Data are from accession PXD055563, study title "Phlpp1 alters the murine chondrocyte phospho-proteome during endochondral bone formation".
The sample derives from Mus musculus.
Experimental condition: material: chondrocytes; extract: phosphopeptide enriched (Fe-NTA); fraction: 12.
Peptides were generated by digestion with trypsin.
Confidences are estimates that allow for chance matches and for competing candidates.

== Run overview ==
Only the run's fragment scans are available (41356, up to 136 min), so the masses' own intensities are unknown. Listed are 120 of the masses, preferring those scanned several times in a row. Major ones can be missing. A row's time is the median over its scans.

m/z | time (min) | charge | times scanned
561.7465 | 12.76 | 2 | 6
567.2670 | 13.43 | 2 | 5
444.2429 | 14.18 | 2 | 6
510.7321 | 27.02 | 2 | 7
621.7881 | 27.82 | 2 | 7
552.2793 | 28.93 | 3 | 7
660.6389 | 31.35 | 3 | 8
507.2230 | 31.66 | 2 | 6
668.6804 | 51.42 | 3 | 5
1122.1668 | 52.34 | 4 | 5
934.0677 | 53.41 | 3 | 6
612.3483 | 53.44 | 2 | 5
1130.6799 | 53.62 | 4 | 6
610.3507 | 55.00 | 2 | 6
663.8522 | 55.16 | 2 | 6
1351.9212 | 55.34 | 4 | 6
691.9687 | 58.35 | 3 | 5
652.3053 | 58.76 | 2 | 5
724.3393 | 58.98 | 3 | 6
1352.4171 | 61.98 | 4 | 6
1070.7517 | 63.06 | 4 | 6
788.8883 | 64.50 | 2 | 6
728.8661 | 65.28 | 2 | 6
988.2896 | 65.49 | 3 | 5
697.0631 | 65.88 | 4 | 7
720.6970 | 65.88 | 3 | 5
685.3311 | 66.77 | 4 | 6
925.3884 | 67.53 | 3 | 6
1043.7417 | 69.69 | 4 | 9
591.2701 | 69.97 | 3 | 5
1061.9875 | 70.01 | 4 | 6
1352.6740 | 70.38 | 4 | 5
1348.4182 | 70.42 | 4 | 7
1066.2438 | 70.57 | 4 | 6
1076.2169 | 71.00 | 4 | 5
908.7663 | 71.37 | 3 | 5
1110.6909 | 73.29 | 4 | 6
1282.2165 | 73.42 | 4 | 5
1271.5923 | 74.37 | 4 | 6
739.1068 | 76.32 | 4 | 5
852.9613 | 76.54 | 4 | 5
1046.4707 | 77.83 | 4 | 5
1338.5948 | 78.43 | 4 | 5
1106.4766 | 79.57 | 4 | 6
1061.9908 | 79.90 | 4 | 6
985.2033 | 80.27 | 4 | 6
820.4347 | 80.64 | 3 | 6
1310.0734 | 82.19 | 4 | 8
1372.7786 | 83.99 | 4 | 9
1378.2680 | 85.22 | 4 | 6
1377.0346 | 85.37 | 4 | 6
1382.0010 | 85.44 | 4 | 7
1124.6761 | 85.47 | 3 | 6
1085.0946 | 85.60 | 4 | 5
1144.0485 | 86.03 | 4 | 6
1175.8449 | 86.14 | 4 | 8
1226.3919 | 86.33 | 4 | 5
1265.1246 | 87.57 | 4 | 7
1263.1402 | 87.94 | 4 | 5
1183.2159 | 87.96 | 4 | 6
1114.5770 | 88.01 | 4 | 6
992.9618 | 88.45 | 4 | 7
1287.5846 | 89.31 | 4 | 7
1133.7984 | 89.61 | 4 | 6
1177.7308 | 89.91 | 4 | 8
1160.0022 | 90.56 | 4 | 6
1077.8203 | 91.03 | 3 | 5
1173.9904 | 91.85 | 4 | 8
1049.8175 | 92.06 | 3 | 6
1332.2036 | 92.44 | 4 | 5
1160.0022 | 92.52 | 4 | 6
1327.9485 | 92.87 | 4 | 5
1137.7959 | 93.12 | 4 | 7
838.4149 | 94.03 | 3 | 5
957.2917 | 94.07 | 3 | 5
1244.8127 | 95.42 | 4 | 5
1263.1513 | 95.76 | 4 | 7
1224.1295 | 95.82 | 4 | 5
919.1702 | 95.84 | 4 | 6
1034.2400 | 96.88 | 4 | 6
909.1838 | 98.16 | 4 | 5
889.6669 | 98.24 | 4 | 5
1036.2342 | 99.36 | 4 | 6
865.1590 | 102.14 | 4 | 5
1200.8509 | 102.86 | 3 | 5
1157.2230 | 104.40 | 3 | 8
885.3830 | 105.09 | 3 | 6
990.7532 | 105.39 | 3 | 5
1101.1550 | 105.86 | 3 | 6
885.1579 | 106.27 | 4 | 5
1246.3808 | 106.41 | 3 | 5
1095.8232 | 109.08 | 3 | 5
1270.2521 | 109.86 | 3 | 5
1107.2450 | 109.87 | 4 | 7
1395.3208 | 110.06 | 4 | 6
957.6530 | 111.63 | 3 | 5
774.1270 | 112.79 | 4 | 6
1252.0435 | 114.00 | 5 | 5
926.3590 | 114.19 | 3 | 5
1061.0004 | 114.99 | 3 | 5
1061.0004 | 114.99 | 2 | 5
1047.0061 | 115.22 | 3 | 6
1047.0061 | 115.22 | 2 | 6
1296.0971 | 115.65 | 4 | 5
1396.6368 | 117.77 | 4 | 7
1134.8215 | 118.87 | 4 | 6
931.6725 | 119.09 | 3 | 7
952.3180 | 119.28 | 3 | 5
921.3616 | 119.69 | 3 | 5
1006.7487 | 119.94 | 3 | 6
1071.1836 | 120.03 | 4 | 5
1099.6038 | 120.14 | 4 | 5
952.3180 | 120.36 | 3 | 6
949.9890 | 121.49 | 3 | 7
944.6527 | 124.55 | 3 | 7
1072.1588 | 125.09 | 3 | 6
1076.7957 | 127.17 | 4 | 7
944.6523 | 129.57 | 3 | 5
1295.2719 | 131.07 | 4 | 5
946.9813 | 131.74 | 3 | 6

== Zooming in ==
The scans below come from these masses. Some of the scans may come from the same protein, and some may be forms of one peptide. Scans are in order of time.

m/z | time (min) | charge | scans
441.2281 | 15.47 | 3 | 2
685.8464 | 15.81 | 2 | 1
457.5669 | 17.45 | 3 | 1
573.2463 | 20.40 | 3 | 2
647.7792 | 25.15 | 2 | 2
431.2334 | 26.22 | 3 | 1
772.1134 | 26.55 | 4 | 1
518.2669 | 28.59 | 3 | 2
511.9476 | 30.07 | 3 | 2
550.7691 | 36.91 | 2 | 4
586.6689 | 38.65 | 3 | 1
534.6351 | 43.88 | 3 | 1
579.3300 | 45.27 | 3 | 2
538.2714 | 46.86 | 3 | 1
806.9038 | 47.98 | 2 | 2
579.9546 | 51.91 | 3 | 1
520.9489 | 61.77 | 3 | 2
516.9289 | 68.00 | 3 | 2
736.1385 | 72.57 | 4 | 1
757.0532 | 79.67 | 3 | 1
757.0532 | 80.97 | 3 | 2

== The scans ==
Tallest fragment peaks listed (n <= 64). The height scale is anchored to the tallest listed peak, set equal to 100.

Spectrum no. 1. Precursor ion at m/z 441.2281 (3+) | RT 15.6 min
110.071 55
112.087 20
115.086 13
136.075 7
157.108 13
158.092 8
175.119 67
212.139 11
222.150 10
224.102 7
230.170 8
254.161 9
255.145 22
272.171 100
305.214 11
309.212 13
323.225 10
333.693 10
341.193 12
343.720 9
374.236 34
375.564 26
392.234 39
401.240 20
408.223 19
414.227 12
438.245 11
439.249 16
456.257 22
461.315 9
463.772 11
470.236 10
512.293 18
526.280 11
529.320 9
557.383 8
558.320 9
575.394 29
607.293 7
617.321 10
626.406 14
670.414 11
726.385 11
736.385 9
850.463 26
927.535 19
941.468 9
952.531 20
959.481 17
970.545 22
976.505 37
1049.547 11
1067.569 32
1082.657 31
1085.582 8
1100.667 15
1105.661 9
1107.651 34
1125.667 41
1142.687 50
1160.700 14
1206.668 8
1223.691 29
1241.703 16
Interpretation: [TMTpro]-S[Phospho]PSHTRPR (confident, 99%)
Fragment matches: 175.12 [y1]; 272.17 [y2]; 529.32 [y4]; 333.69 [y5(2+)]; 850.46 [y7]; 157.11 [y1-H2O]; 158.09 [y1-NH3]; 254.16 [y2-H2O]; 255.15 [y2-NH3]; 512.29 [y4-NH3]; 736.39 [y6-NH3]; 558.32 [b3-H3PO4]; 952.53 [b6-H3PO4]; 110.07 [immonium H]; 112.09 [immonium R-NH3]; 305.21 [whole tag]

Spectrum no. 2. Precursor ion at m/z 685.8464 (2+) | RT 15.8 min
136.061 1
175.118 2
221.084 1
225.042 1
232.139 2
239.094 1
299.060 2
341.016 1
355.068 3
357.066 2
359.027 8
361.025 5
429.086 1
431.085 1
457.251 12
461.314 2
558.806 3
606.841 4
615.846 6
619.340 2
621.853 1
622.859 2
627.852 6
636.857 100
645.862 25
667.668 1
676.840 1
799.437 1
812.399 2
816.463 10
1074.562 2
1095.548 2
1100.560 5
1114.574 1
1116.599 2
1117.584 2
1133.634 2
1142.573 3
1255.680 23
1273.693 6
Interpretation: [TMTpro]-RGASAS[Phospho]PQGR (likely, 80%); alternatively [TMTpro]-RGAS[Phospho]ASPQGR (unlikely, 10%)
Fragment matches under the best match: 175.12 [y1]; 232.14 [y2]; 457.25 [y4]; 461.31 [b1]; 812.40 [y9-H3PO4]; 816.46 [b6-H3PO4]; 636.86 [p-H3PO4(2+)]; 676.84 [p-H2O(2+)]

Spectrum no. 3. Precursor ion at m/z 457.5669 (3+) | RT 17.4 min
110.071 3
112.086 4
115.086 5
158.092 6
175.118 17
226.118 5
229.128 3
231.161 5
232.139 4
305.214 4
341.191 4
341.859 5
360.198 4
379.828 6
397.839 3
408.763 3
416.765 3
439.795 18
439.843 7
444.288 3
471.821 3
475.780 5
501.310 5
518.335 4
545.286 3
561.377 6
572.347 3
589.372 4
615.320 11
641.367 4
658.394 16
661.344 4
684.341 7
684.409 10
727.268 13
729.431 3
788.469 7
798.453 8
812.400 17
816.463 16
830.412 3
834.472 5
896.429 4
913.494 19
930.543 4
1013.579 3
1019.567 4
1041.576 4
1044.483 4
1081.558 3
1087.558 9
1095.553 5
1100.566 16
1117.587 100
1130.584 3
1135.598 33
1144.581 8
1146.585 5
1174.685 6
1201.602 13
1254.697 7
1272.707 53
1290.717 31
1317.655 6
Interpretation: [TMTpro]-RGAS[Phospho]ASPQGR (probable, 95%)
Fragment matches: 175.12 [y1]; 232.14 [y2]; 360.20 [y3]; 229.13 [y4(2+)]; 615.32 [y6]; 231.16 [b1(2+)]; 518.34 [b2]; 589.37 [b3]; 158.09 [y1-NH3]; 684.34 [y7-H3PO4]; 812.40 [y9-H3PO4]; 501.31 [b2-NH3]; 572.35 [b3-NH3]; 658.39 [b4-H3PO4]; 729.43 [b5-H3PO4]; 816.46 [b6-H3PO4]; 896.43 [b6-H2O]; 1041.58 [b8-H3PO4]; 561.38 [a3]; 112.09 [immonium R-NH3]; 305.21 [whole tag]

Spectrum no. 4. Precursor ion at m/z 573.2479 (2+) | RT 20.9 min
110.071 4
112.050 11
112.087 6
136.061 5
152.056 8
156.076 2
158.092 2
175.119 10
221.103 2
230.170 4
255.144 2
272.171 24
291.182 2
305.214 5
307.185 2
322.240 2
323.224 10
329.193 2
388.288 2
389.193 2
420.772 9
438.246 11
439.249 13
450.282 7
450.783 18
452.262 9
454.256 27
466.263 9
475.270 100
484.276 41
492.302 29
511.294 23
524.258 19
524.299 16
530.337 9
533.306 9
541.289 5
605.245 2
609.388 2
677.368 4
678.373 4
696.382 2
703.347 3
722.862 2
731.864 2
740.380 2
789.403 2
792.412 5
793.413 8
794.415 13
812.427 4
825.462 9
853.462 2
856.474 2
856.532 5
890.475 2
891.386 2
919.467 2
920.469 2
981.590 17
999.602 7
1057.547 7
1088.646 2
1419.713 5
Interpretation: [Acetyl]-SGPAM[Oxidation]ADEGPR (unlikely, 25%)
Fragment matches: 175.12 [y1]; 272.17 [y2]; 329.19 [y3]; 158.09 [y1-NH3]; 255.14 [y2-NH3]; 112.09 [immonium R-NH3]

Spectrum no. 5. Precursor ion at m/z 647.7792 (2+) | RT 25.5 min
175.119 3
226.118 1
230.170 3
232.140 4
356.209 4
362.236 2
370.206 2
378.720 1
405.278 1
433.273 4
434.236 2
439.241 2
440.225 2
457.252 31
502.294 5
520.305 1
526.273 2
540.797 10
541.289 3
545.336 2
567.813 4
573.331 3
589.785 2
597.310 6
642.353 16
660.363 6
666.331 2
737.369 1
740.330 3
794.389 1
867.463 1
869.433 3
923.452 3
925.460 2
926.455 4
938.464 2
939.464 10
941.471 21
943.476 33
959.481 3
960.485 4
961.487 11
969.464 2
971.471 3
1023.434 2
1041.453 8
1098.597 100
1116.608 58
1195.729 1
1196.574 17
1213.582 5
Interpretation: [TMTpro]-GAS[Phospho]AS[Phospho]PQGR (confident, 99%)
Fragment matches: 175.12 [y1]; 232.14 [y2]; 457.25 [y4]; 362.24 [b1]; 433.27 [b2]; 439.24 [y4-H2O]; 440.23 [y4-NH3]; 526.27 [y5-H3PO4]; 597.31 [y6-H3PO4]; 502.29 [b3-H3PO4]; 573.33 [b4-H3PO4]; 740.33 [b5-H3PO4]; 405.28 [a2]

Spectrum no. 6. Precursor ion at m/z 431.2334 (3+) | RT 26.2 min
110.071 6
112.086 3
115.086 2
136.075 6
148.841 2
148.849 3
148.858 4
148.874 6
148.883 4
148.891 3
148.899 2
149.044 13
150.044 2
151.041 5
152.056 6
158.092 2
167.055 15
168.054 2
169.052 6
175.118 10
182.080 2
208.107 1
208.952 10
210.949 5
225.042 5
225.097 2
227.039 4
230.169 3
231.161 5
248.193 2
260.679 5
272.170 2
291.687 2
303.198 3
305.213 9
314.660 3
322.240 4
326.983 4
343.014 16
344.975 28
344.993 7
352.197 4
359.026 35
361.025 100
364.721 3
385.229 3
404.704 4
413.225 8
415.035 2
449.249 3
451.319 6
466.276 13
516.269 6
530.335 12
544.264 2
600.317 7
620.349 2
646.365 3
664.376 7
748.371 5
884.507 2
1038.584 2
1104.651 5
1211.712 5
Interpretation: [TMTpro]-RS[Phospho]PTPPPR (confident, 99%)
Fragment matches: 175.12 [y1]; 272.17 [y2]; 466.28 [y4]; 664.38 [y6]; 231.16 [b1(2+)]; 314.66 [b2(2+)]; 158.09 [y1-NH3]; 352.20 [y3-NH3]; 449.25 [y4-NH3]; 646.37 [y6-H2O]; 530.34 [b2-H3PO4]; 364.72 [b4-H3PO4(2+)]; 404.70 [b4-H2O(2+)]; 600.32 [a2]; 112.09 [immonium R-NH3]; 305.21 [whole tag]

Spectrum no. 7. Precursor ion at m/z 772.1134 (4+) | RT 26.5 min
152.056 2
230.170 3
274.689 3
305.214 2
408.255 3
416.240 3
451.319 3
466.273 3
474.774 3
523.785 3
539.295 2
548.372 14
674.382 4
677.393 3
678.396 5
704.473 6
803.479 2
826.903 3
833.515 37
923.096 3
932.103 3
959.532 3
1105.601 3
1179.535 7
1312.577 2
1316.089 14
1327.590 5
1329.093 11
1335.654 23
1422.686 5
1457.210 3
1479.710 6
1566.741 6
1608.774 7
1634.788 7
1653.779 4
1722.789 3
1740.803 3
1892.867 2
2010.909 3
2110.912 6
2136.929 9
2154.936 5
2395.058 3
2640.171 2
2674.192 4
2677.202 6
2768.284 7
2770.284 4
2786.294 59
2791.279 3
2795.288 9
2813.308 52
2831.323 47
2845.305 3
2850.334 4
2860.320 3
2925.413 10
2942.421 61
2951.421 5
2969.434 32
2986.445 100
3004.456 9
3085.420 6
Interpretation: [TMTpro]-RQNQQSSSDSGSSSTS[Phospho]EDERPK[TMTpro] (possible, 60%); alternatively [TMTpro]-RQNQQSSSDSGSSST[Phospho]SEDERPK[TMTpro] (unlikely, 20%); alternatively [TMTpro]-RQNQQSSSDSGSSS[Phospho]TSEDERPK[TMTpro] (unlikely, 10%)
Fragment matches under the best match: 451.32 [y1]; 548.37 [y2]; 274.69 [y2(2+)]; 704.47 [y3]; 833.52 [y4]; 474.77 [y5(2+)]; 539.30 [y6(2+)]; 416.24 [b4(2+)]; 959.53 [b5]; 523.79 [b6(2+)]; 1335.65 [b9]; 1422.69 [b10]; 1479.71 [b11]; 1566.74 [b12]; 1653.78 [b13]; 1740.80 [b14]; 408.26 [y4-H2O(2+)]; 826.90 [y13-H3PO4(2+)]; 1722.79 [b14-H2O]; 2154.94 [b18-H3PO4]; 3085.42 [p]; 305.21 [whole tag]

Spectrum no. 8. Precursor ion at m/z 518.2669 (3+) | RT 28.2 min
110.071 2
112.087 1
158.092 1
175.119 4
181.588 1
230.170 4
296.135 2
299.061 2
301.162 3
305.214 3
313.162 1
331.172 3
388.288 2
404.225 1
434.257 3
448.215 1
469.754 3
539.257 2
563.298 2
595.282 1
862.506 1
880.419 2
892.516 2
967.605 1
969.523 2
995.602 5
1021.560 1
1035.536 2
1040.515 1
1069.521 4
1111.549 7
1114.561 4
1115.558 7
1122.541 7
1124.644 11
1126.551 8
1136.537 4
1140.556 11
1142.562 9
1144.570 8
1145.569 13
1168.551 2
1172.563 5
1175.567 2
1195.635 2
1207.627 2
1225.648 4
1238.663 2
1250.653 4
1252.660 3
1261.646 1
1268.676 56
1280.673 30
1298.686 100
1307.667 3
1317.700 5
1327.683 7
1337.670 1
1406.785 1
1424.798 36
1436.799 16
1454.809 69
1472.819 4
Interpretation: [TMTpro]-EEK[TMTpro]ESS[Phospho]R (likely, 65%); alternatively [TMTpro]-EEK[TMTpro]ES[Phospho]SR (unlikely, 25%)
Fragment matches under the best match: 175.12 [y1]; 434.26 [b1]; 563.30 [b2]; 995.60 [b3]; 1124.64 [b4]; 158.09 [y1-NH3]; 331.17 [y3-H3PO4]; 892.52 [y5-H3PO4]; 1021.56 [y6-H3PO4]; 967.61 [a3]; 112.09 [immonium R-NH3]; 305.21 [whole tag]

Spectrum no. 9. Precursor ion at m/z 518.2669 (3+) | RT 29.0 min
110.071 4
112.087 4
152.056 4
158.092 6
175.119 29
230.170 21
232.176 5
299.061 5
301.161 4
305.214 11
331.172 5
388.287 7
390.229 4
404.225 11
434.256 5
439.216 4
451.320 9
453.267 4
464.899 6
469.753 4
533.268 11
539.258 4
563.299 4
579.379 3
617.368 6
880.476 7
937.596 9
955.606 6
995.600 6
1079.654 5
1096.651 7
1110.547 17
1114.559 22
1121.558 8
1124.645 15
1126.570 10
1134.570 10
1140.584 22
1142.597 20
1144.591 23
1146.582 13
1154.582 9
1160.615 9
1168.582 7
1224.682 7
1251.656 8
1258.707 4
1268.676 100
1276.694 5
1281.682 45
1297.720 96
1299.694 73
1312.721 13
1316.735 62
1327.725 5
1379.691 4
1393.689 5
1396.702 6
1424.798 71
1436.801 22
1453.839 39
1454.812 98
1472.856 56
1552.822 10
Interpretation: [TMTpro]-EEK[TMTpro]ESS[Phospho]R (likely, 75%); alternatively [TMTpro]-EEK[TMTpro]ES[Phospho]SR (unlikely, 15%)
Fragment matches under the best match: 175.12 [y1]; 434.26 [b1]; 563.30 [b2]; 995.60 [b3]; 1124.65 [b4]; 158.09 [y1-NH3]; 331.17 [y3-H3PO4]; 1096.65 [a4]; 112.09 [immonium R-NH3]; 305.21 [whole tag]

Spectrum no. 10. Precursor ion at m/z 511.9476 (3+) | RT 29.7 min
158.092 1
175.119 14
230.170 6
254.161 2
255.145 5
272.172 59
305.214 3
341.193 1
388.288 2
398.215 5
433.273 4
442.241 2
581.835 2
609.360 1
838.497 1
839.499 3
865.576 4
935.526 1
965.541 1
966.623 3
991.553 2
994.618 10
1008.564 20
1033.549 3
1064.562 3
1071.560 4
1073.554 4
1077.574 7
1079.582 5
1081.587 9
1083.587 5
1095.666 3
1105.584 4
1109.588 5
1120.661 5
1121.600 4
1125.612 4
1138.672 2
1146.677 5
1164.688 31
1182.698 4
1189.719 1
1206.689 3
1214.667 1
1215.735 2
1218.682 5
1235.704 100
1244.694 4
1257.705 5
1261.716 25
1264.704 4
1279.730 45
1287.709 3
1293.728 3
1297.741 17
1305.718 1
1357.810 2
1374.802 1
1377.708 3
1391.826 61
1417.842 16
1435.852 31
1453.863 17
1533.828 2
Interpretation: [TMTpro]-QK[TMTpro]ETS[Phospho]PR (confident, 99%)
Fragment matches: 175.12 [y1]; 272.17 [y2]; 433.27 [b1]; 865.58 [b2]; 994.62 [b3]; 1095.67 [b4]; 158.09 [y1-NH3]; 254.16 [y2-H2O]; 255.15 [y2-NH3]; 341.19 [y3-H3PO4]; 442.24 [y4-H3PO4]; 1164.69 [b5-H3PO4]; 966.62 [a3]; 1533.83 [p]; 305.21 [whole tag]

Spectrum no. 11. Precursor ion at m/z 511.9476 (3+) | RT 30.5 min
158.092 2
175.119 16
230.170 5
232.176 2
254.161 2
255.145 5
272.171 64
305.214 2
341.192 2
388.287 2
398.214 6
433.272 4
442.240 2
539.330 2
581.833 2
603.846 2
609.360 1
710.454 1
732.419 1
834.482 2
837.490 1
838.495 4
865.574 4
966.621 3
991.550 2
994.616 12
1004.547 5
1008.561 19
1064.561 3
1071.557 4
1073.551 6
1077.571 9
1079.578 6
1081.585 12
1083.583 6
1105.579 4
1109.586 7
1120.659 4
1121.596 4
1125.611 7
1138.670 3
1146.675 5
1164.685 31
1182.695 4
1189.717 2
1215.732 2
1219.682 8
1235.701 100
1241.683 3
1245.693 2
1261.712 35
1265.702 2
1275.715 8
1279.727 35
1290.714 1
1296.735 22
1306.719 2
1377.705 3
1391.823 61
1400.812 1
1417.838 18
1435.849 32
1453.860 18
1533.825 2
Same precursor as scan 10. Shared peaks include scan 10's b1, b2, b3, y1 and y2.
Interpretation: [TMTpro]-QK[TMTpro]ETS[Phospho]PR (probable, 90%); alternatively [TMTpro]-QK[TMTpro]ET[Phospho]SPR (unlikely, 10%)
Fragment matches under the best match: 175.12 [y1]; 272.17 [y2]; 433.27 [b1]; 865.57 [b2]; 994.62 [b3]; 158.09 [y1-NH3]; 254.16 [y2-H2O]; 255.15 [y2-NH3]; 341.19 [y3-H3PO4]; 442.24 [y4-H3PO4]; 539.33 [b4-H2O(2+)]; 1164.69 [b5-H3PO4]; 966.62 [a3]; 1533.83 [p]; 305.21 [whole tag]

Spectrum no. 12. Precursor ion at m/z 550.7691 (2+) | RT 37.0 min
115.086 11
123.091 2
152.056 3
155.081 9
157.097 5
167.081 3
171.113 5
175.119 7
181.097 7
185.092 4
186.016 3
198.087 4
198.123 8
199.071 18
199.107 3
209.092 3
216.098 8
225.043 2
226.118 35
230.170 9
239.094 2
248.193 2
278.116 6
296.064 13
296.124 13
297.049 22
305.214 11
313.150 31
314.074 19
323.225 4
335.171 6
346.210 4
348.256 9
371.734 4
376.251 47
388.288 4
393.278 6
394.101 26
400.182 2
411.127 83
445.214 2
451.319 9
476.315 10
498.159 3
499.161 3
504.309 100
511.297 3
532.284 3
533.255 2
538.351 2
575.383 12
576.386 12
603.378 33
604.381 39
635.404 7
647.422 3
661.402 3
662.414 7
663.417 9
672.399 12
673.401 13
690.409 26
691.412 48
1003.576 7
Interpretation: [TMTpro]-AQVSPQS[Phospho] (confident, 99%)
Fragment matches: 186.02 [y1]; 314.07 [y2]; 411.13 [y3]; 498.16 [y4]; 376.25 [b1]; 504.31 [b2]; 603.38 [b3]; 690.41 [b4]; 216.10 [y2-H3PO4]; 296.06 [y2-H2O]; 297.05 [y2-NH3]; 313.15 [y3-H3PO4]; 394.10 [y3-NH3]; 400.18 [y4-H3PO4]; 672.40 [b4-H2O]; 348.26 [a1]; 476.32 [a2]; 575.38 [a3]; 662.41 [a4]; 157.10 [int SP-CO]; 167.08 [int SP-H2O]; 185.09 [int SP]; 198.12 [int PQ-CO]; 226.12 [int PQ]; 305.21 [whole tag]

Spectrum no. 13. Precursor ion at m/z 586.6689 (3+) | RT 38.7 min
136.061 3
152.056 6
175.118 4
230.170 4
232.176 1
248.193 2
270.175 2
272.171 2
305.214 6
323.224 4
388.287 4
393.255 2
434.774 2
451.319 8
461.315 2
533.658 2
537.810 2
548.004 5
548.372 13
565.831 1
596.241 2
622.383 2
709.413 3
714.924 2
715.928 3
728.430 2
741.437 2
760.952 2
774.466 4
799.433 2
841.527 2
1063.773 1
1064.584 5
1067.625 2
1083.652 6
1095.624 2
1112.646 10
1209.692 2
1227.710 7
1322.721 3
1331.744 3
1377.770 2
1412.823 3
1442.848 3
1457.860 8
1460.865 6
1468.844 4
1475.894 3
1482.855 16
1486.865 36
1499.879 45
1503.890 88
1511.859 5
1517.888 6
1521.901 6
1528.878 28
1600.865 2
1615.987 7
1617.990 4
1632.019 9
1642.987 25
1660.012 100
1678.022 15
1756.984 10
Interpretation: [TMTpro]-RVS[Phospho]RTPEPK[TMTpro] (likely, 75%); alternatively [TMTpro]-RVSRT[Phospho]PEPK[TMTpro] (unlikely, 15%)
Fragment matches under the best match: 451.32 [y1]; 548.37 [y2]; 774.47 [y4]; 461.32 [b1]; 393.26 [b4-H3PO4(2+)]; 1112.65 [b7-H3PO4]; 1209.69 [b8-H3PO4]; 305.21 [whole tag]

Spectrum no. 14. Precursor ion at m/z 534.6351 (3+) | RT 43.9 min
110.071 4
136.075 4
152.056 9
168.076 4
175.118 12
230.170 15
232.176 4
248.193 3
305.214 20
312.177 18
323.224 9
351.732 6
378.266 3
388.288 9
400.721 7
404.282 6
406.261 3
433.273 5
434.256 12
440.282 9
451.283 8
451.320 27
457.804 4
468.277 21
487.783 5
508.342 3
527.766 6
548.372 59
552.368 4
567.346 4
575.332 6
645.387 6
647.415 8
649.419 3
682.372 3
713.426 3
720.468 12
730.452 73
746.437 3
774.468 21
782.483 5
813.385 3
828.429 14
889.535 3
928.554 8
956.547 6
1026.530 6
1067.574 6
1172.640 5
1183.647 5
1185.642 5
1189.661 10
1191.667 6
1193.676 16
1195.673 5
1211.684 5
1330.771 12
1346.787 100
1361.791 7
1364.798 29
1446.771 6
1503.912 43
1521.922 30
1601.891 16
Interpretation: [TMTpro]-VSRT[Phospho]PEPK[TMTpro] (probable, 95%)
Fragment matches: 451.32 [y1]; 548.37 [y2]; 774.47 [y4]; 404.28 [b1]; 647.42 [b3]; 828.43 [b4]; 527.77 [b6(2+)]; 730.45 [b4-H3PO4]; 956.55 [b6-H3PO4]; 1601.89 [p]; 305.21 [whole tag]

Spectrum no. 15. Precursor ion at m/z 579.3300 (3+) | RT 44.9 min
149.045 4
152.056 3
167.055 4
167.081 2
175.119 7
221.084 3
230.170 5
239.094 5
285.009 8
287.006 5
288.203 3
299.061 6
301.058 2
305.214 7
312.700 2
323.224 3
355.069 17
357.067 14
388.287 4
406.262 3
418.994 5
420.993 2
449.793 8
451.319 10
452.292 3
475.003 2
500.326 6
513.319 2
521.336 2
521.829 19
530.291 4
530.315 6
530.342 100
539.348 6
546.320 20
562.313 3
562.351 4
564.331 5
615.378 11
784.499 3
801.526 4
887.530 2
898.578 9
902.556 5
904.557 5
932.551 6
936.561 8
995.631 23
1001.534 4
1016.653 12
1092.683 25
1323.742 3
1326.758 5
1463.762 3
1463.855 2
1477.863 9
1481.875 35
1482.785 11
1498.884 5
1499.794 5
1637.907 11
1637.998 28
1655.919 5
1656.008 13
Interpretation: [TMTpro]-TAS[Phospho]PPPPPK[TMTpro]R (confident, 99%)
Fragment matches: 175.12 [y1]; 801.53 [y4]; 898.58 [y5]; 449.79 [y5(2+)]; 995.63 [y6]; 1092.68 [y7]; 406.26 [b1]; 784.50 [y4-NH3]; 546.32 [b3-H3PO4]; 305.21 [whole tag]

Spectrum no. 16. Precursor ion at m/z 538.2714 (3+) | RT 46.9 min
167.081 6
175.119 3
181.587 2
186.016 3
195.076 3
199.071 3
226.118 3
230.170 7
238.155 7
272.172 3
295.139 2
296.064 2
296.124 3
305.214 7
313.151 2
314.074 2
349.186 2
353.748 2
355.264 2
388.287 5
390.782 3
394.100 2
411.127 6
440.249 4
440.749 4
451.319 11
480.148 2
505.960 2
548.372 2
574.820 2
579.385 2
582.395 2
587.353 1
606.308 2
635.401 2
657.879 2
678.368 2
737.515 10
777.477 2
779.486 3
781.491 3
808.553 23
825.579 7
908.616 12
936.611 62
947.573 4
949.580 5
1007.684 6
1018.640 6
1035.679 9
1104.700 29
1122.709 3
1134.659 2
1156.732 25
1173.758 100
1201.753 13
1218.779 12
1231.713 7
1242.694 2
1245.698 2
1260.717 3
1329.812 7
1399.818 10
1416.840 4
Against scan 12, the neutral mass is about 512.27 Da heavier. The peaks in common include scan 12's y1, y2 and y3.
Interpretation: [TMTpro]-K[TMTpro]AQVS[Phospho]PQS[Phospho] (confident, 99%)
Fragment matches: 186.02 [y1]; 314.07 [y2]; 411.13 [y3]; 737.52 [b1]; 808.55 [b2]; 936.61 [b3]; 1035.68 [b4]; 296.06 [y2-H2O]; 313.15 [y3-H3PO4]; 394.10 [y3-NH3]; 480.15 [y4-H3PO4]; 1104.70 [b5-H3PO4]; 1201.75 [b6-H3PO4]; 1329.81 [b7-H3PO4]; 908.62 [a3]; 1007.68 [a4]; 305.21 [whole tag]

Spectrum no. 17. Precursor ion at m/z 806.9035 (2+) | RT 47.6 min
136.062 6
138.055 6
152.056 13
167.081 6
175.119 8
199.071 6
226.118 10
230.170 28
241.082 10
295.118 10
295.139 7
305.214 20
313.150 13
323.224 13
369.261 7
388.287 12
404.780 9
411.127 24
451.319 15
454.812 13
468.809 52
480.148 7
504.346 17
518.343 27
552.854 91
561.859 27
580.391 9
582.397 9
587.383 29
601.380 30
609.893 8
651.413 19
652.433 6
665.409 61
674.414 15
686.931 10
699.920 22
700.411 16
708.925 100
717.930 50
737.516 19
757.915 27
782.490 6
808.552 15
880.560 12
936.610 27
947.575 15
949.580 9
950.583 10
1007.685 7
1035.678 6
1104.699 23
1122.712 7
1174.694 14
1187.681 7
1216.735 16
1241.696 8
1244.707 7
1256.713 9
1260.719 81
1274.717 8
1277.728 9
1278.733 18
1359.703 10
The same neutral mass as scan 16, in a different charge state. Recurring here: scan 16's b1, b2, b3, b4 and y3.
Interpretation: [TMTpro]-K[TMTpro]AQVS[Phospho]PQS[Phospho] (confident, 99%)
Fragment matches: 411.13 [y3]; 737.52 [b1]; 808.55 [b2]; 936.61 [b3]; 1035.68 [b4]; 518.34 [b4(2+)]; 313.15 [y3-H3PO4]; 480.15 [y4-H3PO4]; 1104.70 [b5-H3PO4]; 552.85 [b5-H3PO4(2+)]; 601.38 [b6-H3PO4(2+)]; 665.41 [b7-H3PO4(2+)]; 1007.69 [a4]; 757.92 [p-H3PO4(2+)]; 305.21 [whole tag]

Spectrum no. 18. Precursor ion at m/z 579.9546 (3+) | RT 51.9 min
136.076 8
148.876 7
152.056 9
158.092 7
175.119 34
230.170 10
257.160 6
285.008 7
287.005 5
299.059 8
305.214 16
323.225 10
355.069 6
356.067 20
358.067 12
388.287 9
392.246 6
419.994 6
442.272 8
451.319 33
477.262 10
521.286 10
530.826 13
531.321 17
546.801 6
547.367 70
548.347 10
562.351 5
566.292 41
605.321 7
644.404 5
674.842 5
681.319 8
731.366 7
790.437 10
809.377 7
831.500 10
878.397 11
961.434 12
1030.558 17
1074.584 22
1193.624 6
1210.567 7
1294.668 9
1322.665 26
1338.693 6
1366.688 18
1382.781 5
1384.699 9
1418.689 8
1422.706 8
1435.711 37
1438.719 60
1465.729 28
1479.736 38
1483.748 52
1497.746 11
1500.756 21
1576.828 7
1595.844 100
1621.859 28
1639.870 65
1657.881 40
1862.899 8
Interpretation: [TMTpro]-SRLTS[Phospho]QDYEVR (probable, 85%); alternatively [TMTpro]-SRLT[Phospho]SQDYEVR (unlikely, 15%)
Fragment matches under the best match: 175.12 [y1]; 566.29 [y4]; 681.32 [y5]; 809.38 [y6]; 392.25 [b1]; 548.35 [b2]; 158.09 [y1-NH3]; 257.16 [y2-NH3]; 878.40 [y7-H3PO4]; 531.32 [b2-NH3]; 644.40 [b3-NH3]; 831.50 [b5-H3PO4]; 1074.58 [b7-H3PO4]; 1366.69 [b9-H3PO4]; 136.08 [immonium Y]; 305.21 [whole tag]

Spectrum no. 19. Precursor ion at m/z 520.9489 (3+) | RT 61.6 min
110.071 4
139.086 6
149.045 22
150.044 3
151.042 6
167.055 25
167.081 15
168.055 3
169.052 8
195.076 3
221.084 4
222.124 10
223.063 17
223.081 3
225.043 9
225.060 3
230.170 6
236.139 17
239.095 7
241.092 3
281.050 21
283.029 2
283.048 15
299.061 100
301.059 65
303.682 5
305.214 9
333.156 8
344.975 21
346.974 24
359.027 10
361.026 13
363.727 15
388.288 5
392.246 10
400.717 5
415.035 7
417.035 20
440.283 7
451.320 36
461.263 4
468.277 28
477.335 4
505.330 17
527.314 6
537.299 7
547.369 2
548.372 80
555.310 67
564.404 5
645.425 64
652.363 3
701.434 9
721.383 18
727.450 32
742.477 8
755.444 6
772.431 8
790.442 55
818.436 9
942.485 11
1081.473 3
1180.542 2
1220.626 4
Interpretation: [TMTpro]-YSPS[Phospho]PPPK[TMTpro] (confident, 99%)
Fragment matches: 451.32 [y1]; 548.37 [y2]; 645.43 [y3]; 742.48 [y4]; 468.28 [b1]; 555.31 [b2]; 652.36 [b3]; 537.30 [b2-H2O]; 721.38 [b4-H3PO4]; 818.44 [b5-H3PO4]; 440.28 [a1]; 527.31 [a2]; 305.21 [whole tag]

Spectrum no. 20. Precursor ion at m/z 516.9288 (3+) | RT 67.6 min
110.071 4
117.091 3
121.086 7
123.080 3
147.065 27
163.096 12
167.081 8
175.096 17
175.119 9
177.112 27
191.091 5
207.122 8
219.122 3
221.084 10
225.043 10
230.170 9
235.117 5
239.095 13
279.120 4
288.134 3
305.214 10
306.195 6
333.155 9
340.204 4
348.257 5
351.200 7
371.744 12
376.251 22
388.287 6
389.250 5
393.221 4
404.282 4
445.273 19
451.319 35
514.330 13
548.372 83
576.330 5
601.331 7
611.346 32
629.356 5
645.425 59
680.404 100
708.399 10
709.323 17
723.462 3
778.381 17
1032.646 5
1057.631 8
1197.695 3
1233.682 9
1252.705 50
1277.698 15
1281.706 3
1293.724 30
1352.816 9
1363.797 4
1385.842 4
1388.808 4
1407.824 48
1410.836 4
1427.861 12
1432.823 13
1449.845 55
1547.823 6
Interpretation: [TMTpro]-AS[Phospho]PS[Phospho]PPPK[TMTpro] (confident, 99%)
Fragment matches: 451.32 [y1]; 548.37 [y2]; 645.43 [y3]; 371.74 [y4(2+)]; 376.25 [b1]; 445.27 [b2-H3PO4]; 709.32 [b4-H3PO4]; 348.26 [a1]; 305.21 [whole tag]

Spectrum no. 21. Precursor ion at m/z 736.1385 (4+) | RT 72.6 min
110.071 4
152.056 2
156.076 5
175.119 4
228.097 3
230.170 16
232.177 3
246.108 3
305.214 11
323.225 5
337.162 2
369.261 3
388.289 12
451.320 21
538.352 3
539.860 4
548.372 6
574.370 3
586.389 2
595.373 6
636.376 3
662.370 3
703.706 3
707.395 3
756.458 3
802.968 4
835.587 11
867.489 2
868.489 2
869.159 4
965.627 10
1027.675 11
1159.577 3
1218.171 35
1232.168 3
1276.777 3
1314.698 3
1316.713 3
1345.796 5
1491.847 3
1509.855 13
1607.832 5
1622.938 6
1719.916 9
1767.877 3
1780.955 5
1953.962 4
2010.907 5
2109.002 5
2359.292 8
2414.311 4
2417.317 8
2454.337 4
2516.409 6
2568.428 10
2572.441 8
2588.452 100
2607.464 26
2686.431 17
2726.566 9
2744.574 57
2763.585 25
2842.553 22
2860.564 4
Interpretation: [TMTpro]-K[TMTpro]VELS[Phospho]ES[Phospho]EEDK[TMTpro]GSK[TMTpro] (probable, 90%)
Fragment matches: 451.32 [y1]; 538.35 [y2]; 595.37 [y3]; 1027.68 [y4]; 636.38 [y6(2+)]; 369.26 [b1(2+)]; 965.63 [b3]; 539.86 [b4(2+)]; 574.37 [b5-H3PO4(2+)]; 1276.78 [b6-H3PO4]; 305.21 [whole tag]

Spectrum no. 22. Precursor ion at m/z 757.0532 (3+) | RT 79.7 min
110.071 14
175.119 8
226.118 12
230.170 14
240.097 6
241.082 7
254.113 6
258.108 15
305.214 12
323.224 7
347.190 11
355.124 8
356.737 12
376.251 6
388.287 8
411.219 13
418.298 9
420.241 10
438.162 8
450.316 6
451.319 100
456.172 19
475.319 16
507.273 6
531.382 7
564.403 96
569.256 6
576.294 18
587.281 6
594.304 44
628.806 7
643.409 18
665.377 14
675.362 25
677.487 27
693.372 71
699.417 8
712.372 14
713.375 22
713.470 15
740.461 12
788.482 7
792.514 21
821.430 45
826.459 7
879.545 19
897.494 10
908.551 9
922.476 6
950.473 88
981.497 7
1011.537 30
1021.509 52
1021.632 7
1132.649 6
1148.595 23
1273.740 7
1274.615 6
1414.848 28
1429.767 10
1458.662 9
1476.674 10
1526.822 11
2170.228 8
Interpretation: [TMTpro]-DSSVQEATS[Phospho]TSDILK[TMTpro] (likely, 65%); alternatively [TMTpro]-DSSVQEATST[Phospho]SDILK[TMTpro] (unlikely, 20%); alternatively [TMTpro]-DSSVQEAT[Phospho]STSDILK[TMTpro] (unlikely, 10%)
Fragment matches under the best match: 451.32 [y1]; 564.40 [y2]; 677.49 [y3]; 792.51 [y4]; 879.55 [y5]; 420.24 [b1]; 507.27 [b2]; 594.30 [b3]; 693.37 [b4]; 821.43 [b5]; 950.47 [b6]; 1021.51 [b7]; 576.29 [b3-H2O]; 675.36 [b4-H2O]; 665.38 [a4]; 922.48 [a6]; 240.10 [int QE-H2O]; 258.11 [int QE]; 305.21 [whole tag]

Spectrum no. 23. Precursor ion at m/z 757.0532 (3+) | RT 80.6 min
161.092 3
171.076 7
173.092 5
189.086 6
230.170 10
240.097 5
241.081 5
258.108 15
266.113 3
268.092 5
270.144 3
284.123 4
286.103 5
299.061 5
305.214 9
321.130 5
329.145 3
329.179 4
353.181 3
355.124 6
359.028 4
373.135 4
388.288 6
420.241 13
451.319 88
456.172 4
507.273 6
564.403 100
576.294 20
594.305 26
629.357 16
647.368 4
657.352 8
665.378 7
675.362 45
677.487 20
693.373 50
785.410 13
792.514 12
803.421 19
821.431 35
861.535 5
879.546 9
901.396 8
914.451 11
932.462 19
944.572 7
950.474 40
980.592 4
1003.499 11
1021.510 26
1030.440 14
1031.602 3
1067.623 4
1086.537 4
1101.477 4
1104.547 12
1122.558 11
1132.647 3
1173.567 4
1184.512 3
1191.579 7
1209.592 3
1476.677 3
Interpretation: [TMTpro]-DSSVQEATS[Phospho]TSDILK[TMTpro] (possible, 55%); alternatively [TMTpro]-DSSVQEAT[Phospho]STSDILK[TMTpro] (unlikely, 30%); alternatively [TMTpro]-DSSVQEATST[Phospho]SDILK[TMTpro] (unlikely, 5%)
Fragment matches under the best match: 451.32 [y1]; 564.40 [y2]; 677.49 [y3]; 792.51 [y4]; 879.55 [y5]; 980.59 [y6]; 420.24 [b1]; 507.27 [b2]; 594.31 [b3]; 693.37 [b4]; 821.43 [b5]; 950.47 [b6]; 1021.51 [b7]; 1122.56 [b8]; 861.54 [y5-H2O]; 576.29 [b3-H2O]; 675.36 [b4-H2O]; 803.42 [b5-H2O]; 932.46 [b6-H2O]; 1003.50 [b7-H2O]; 1104.55 [b8-H2O]; 1191.58 [b9-H3PO4]; 665.38 [a4]; 161.09 [int TS-CO]; 171.08 [int TS-H2O]; 173.09 [int AT]; 189.09 [int TS]; 240.10 [int QE-H2O]; 258.11 [int QE]; 329.15 [int QEA]; 305.21 [whole tag]

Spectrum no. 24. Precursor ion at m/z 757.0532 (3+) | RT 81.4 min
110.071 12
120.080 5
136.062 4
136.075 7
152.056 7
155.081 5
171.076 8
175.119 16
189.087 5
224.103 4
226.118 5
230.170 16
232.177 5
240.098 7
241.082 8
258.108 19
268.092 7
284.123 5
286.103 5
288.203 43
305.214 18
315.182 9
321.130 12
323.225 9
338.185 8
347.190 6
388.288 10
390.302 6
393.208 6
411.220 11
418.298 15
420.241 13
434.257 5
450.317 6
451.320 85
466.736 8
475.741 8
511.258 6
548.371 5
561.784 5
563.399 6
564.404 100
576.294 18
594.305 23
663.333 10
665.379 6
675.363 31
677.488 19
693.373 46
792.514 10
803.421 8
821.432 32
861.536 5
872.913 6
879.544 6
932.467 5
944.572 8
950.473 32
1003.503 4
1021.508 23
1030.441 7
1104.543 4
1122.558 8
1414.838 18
Interpretation: [TMTpro]-DSSVQEATS[Phospho]TSDILK[TMTpro] (possible, 55%); alternatively [TMTpro]-DSSVQEATST[Phospho]SDILK[TMTpro] (unlikely, 30%); alternatively [TMTpro]-DSSVQEATSTS[Phospho]DILK[TMTpro] (unlikely, 15%)
Fragment matches under the best match: 451.32 [y1]; 564.40 [y2]; 677.49 [y3]; 792.51 [y4]; 879.54 [y5]; 420.24 [b1]; 594.31 [b3]; 693.37 [b4]; 821.43 [b5]; 950.47 [b6]; 1021.51 [b7]; 1122.56 [b8]; 861.54 [y5-H2O]; 576.29 [b3-H2O]; 675.36 [b4-H2O]; 803.42 [b5-H2O]; 932.47 [b6-H2O]; 1003.50 [b7-H2O]; 1104.54 [b8-H2O]; 665.38 [a4]; 171.08 [int TS-H2O]; 189.09 [int TS]; 240.10 [int QE-H2O]; 258.11 [int QE]; 305.21 [whole tag]

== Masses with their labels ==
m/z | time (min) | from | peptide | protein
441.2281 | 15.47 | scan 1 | [TMTpro]-S[Phospho]PSHTRPR | Srrm1
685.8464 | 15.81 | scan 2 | [TMTpro]-RGASAS[Phospho]PQGR (site uncertain) | Srrm1
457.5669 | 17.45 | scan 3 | [TMTpro]-RGAS[Phospho]ASPQGR | Srrm1
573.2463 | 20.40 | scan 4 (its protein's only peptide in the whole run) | [Acetyl]-SGPAM[Oxidation]ADEGPR (only a guess) | Cul4a, if the peptide is right (rests on one peptide)
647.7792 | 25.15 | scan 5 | [TMTpro]-GAS[Phospho]AS[Phospho]PQGR | Srrm1
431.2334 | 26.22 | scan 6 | [TMTpro]-RS[Phospho]PTPPPR | Srrm1
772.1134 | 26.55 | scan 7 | [TMTpro]-RQNQQSSSDSGSSSTS[Phospho]EDERPK[TMTpro] (site uncertain) | Srrm1
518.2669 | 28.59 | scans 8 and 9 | [TMTpro]-EEK[TMTpro]ESS[Phospho]R (site uncertain) | Srrm1
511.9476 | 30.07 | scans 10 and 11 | [TMTpro]-QK[TMTpro]ETS[Phospho]PR | Srrm1
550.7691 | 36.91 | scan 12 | [TMTpro]-AQVSPQS[Phospho] | Srrm1
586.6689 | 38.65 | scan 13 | [TMTpro]-RVS[Phospho]RTPEPK[TMTpro] (site uncertain) | Srrm1
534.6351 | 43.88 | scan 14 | [TMTpro]-VSRT[Phospho]PEPK[TMTpro] | Srrm1
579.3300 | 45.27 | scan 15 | [TMTpro]-TAS[Phospho]PPPPPK[TMTpro]R | Srrm1
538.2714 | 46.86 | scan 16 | [TMTpro]-K[TMTpro]AQVS[Phospho]PQS[Phospho] | Srrm1
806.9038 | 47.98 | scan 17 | [TMTpro]-K[TMTpro]AQVS[Phospho]PQS[Phospho] | Srrm1
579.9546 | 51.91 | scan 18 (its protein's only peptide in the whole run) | [TMTpro]-SRLTS[Phospho]QDYEVR (site uncertain) | Chd8 (rests on one peptide)
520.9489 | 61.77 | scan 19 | [TMTpro]-YSPS[Phospho]PPPK[TMTpro] | Srrm1
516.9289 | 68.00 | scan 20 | [TMTpro]-AS[Phospho]PS[Phospho]PPPK[TMTpro] | Srrm1
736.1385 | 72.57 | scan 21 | [TMTpro]-K[TMTpro]VELS[Phospho]ES[Phospho]EEDK[TMTpro]GSK[TMTpro] | Srrm1
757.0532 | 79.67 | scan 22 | [TMTpro]-DSSVQEATS[Phospho]TSDILK[TMTpro] (site uncertain) | Srrm1
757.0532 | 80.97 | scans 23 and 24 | [TMTpro]-DSSVQEATS[Phospho]TSDILK[TMTpro] (site uncertain) | Srrm1

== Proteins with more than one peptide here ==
- Scans 1, 2, 3, 5, 6, 7, 8, 9, 10, 11, 12, 13, 14, 15, 16, 17, 19, 20, 21, 22, 23 and 24: 16 peptides of Serine/arginine repetitive matrix protein 1 (Srrm1, Q52KI8). These scans cover residues 157-163, 232-246, 290-297, 457-470, 485-506, 535-541, 590-597, 623-630, 633-642, 644-651, 720-729, 741-749 and 939-946 of its 946 residues.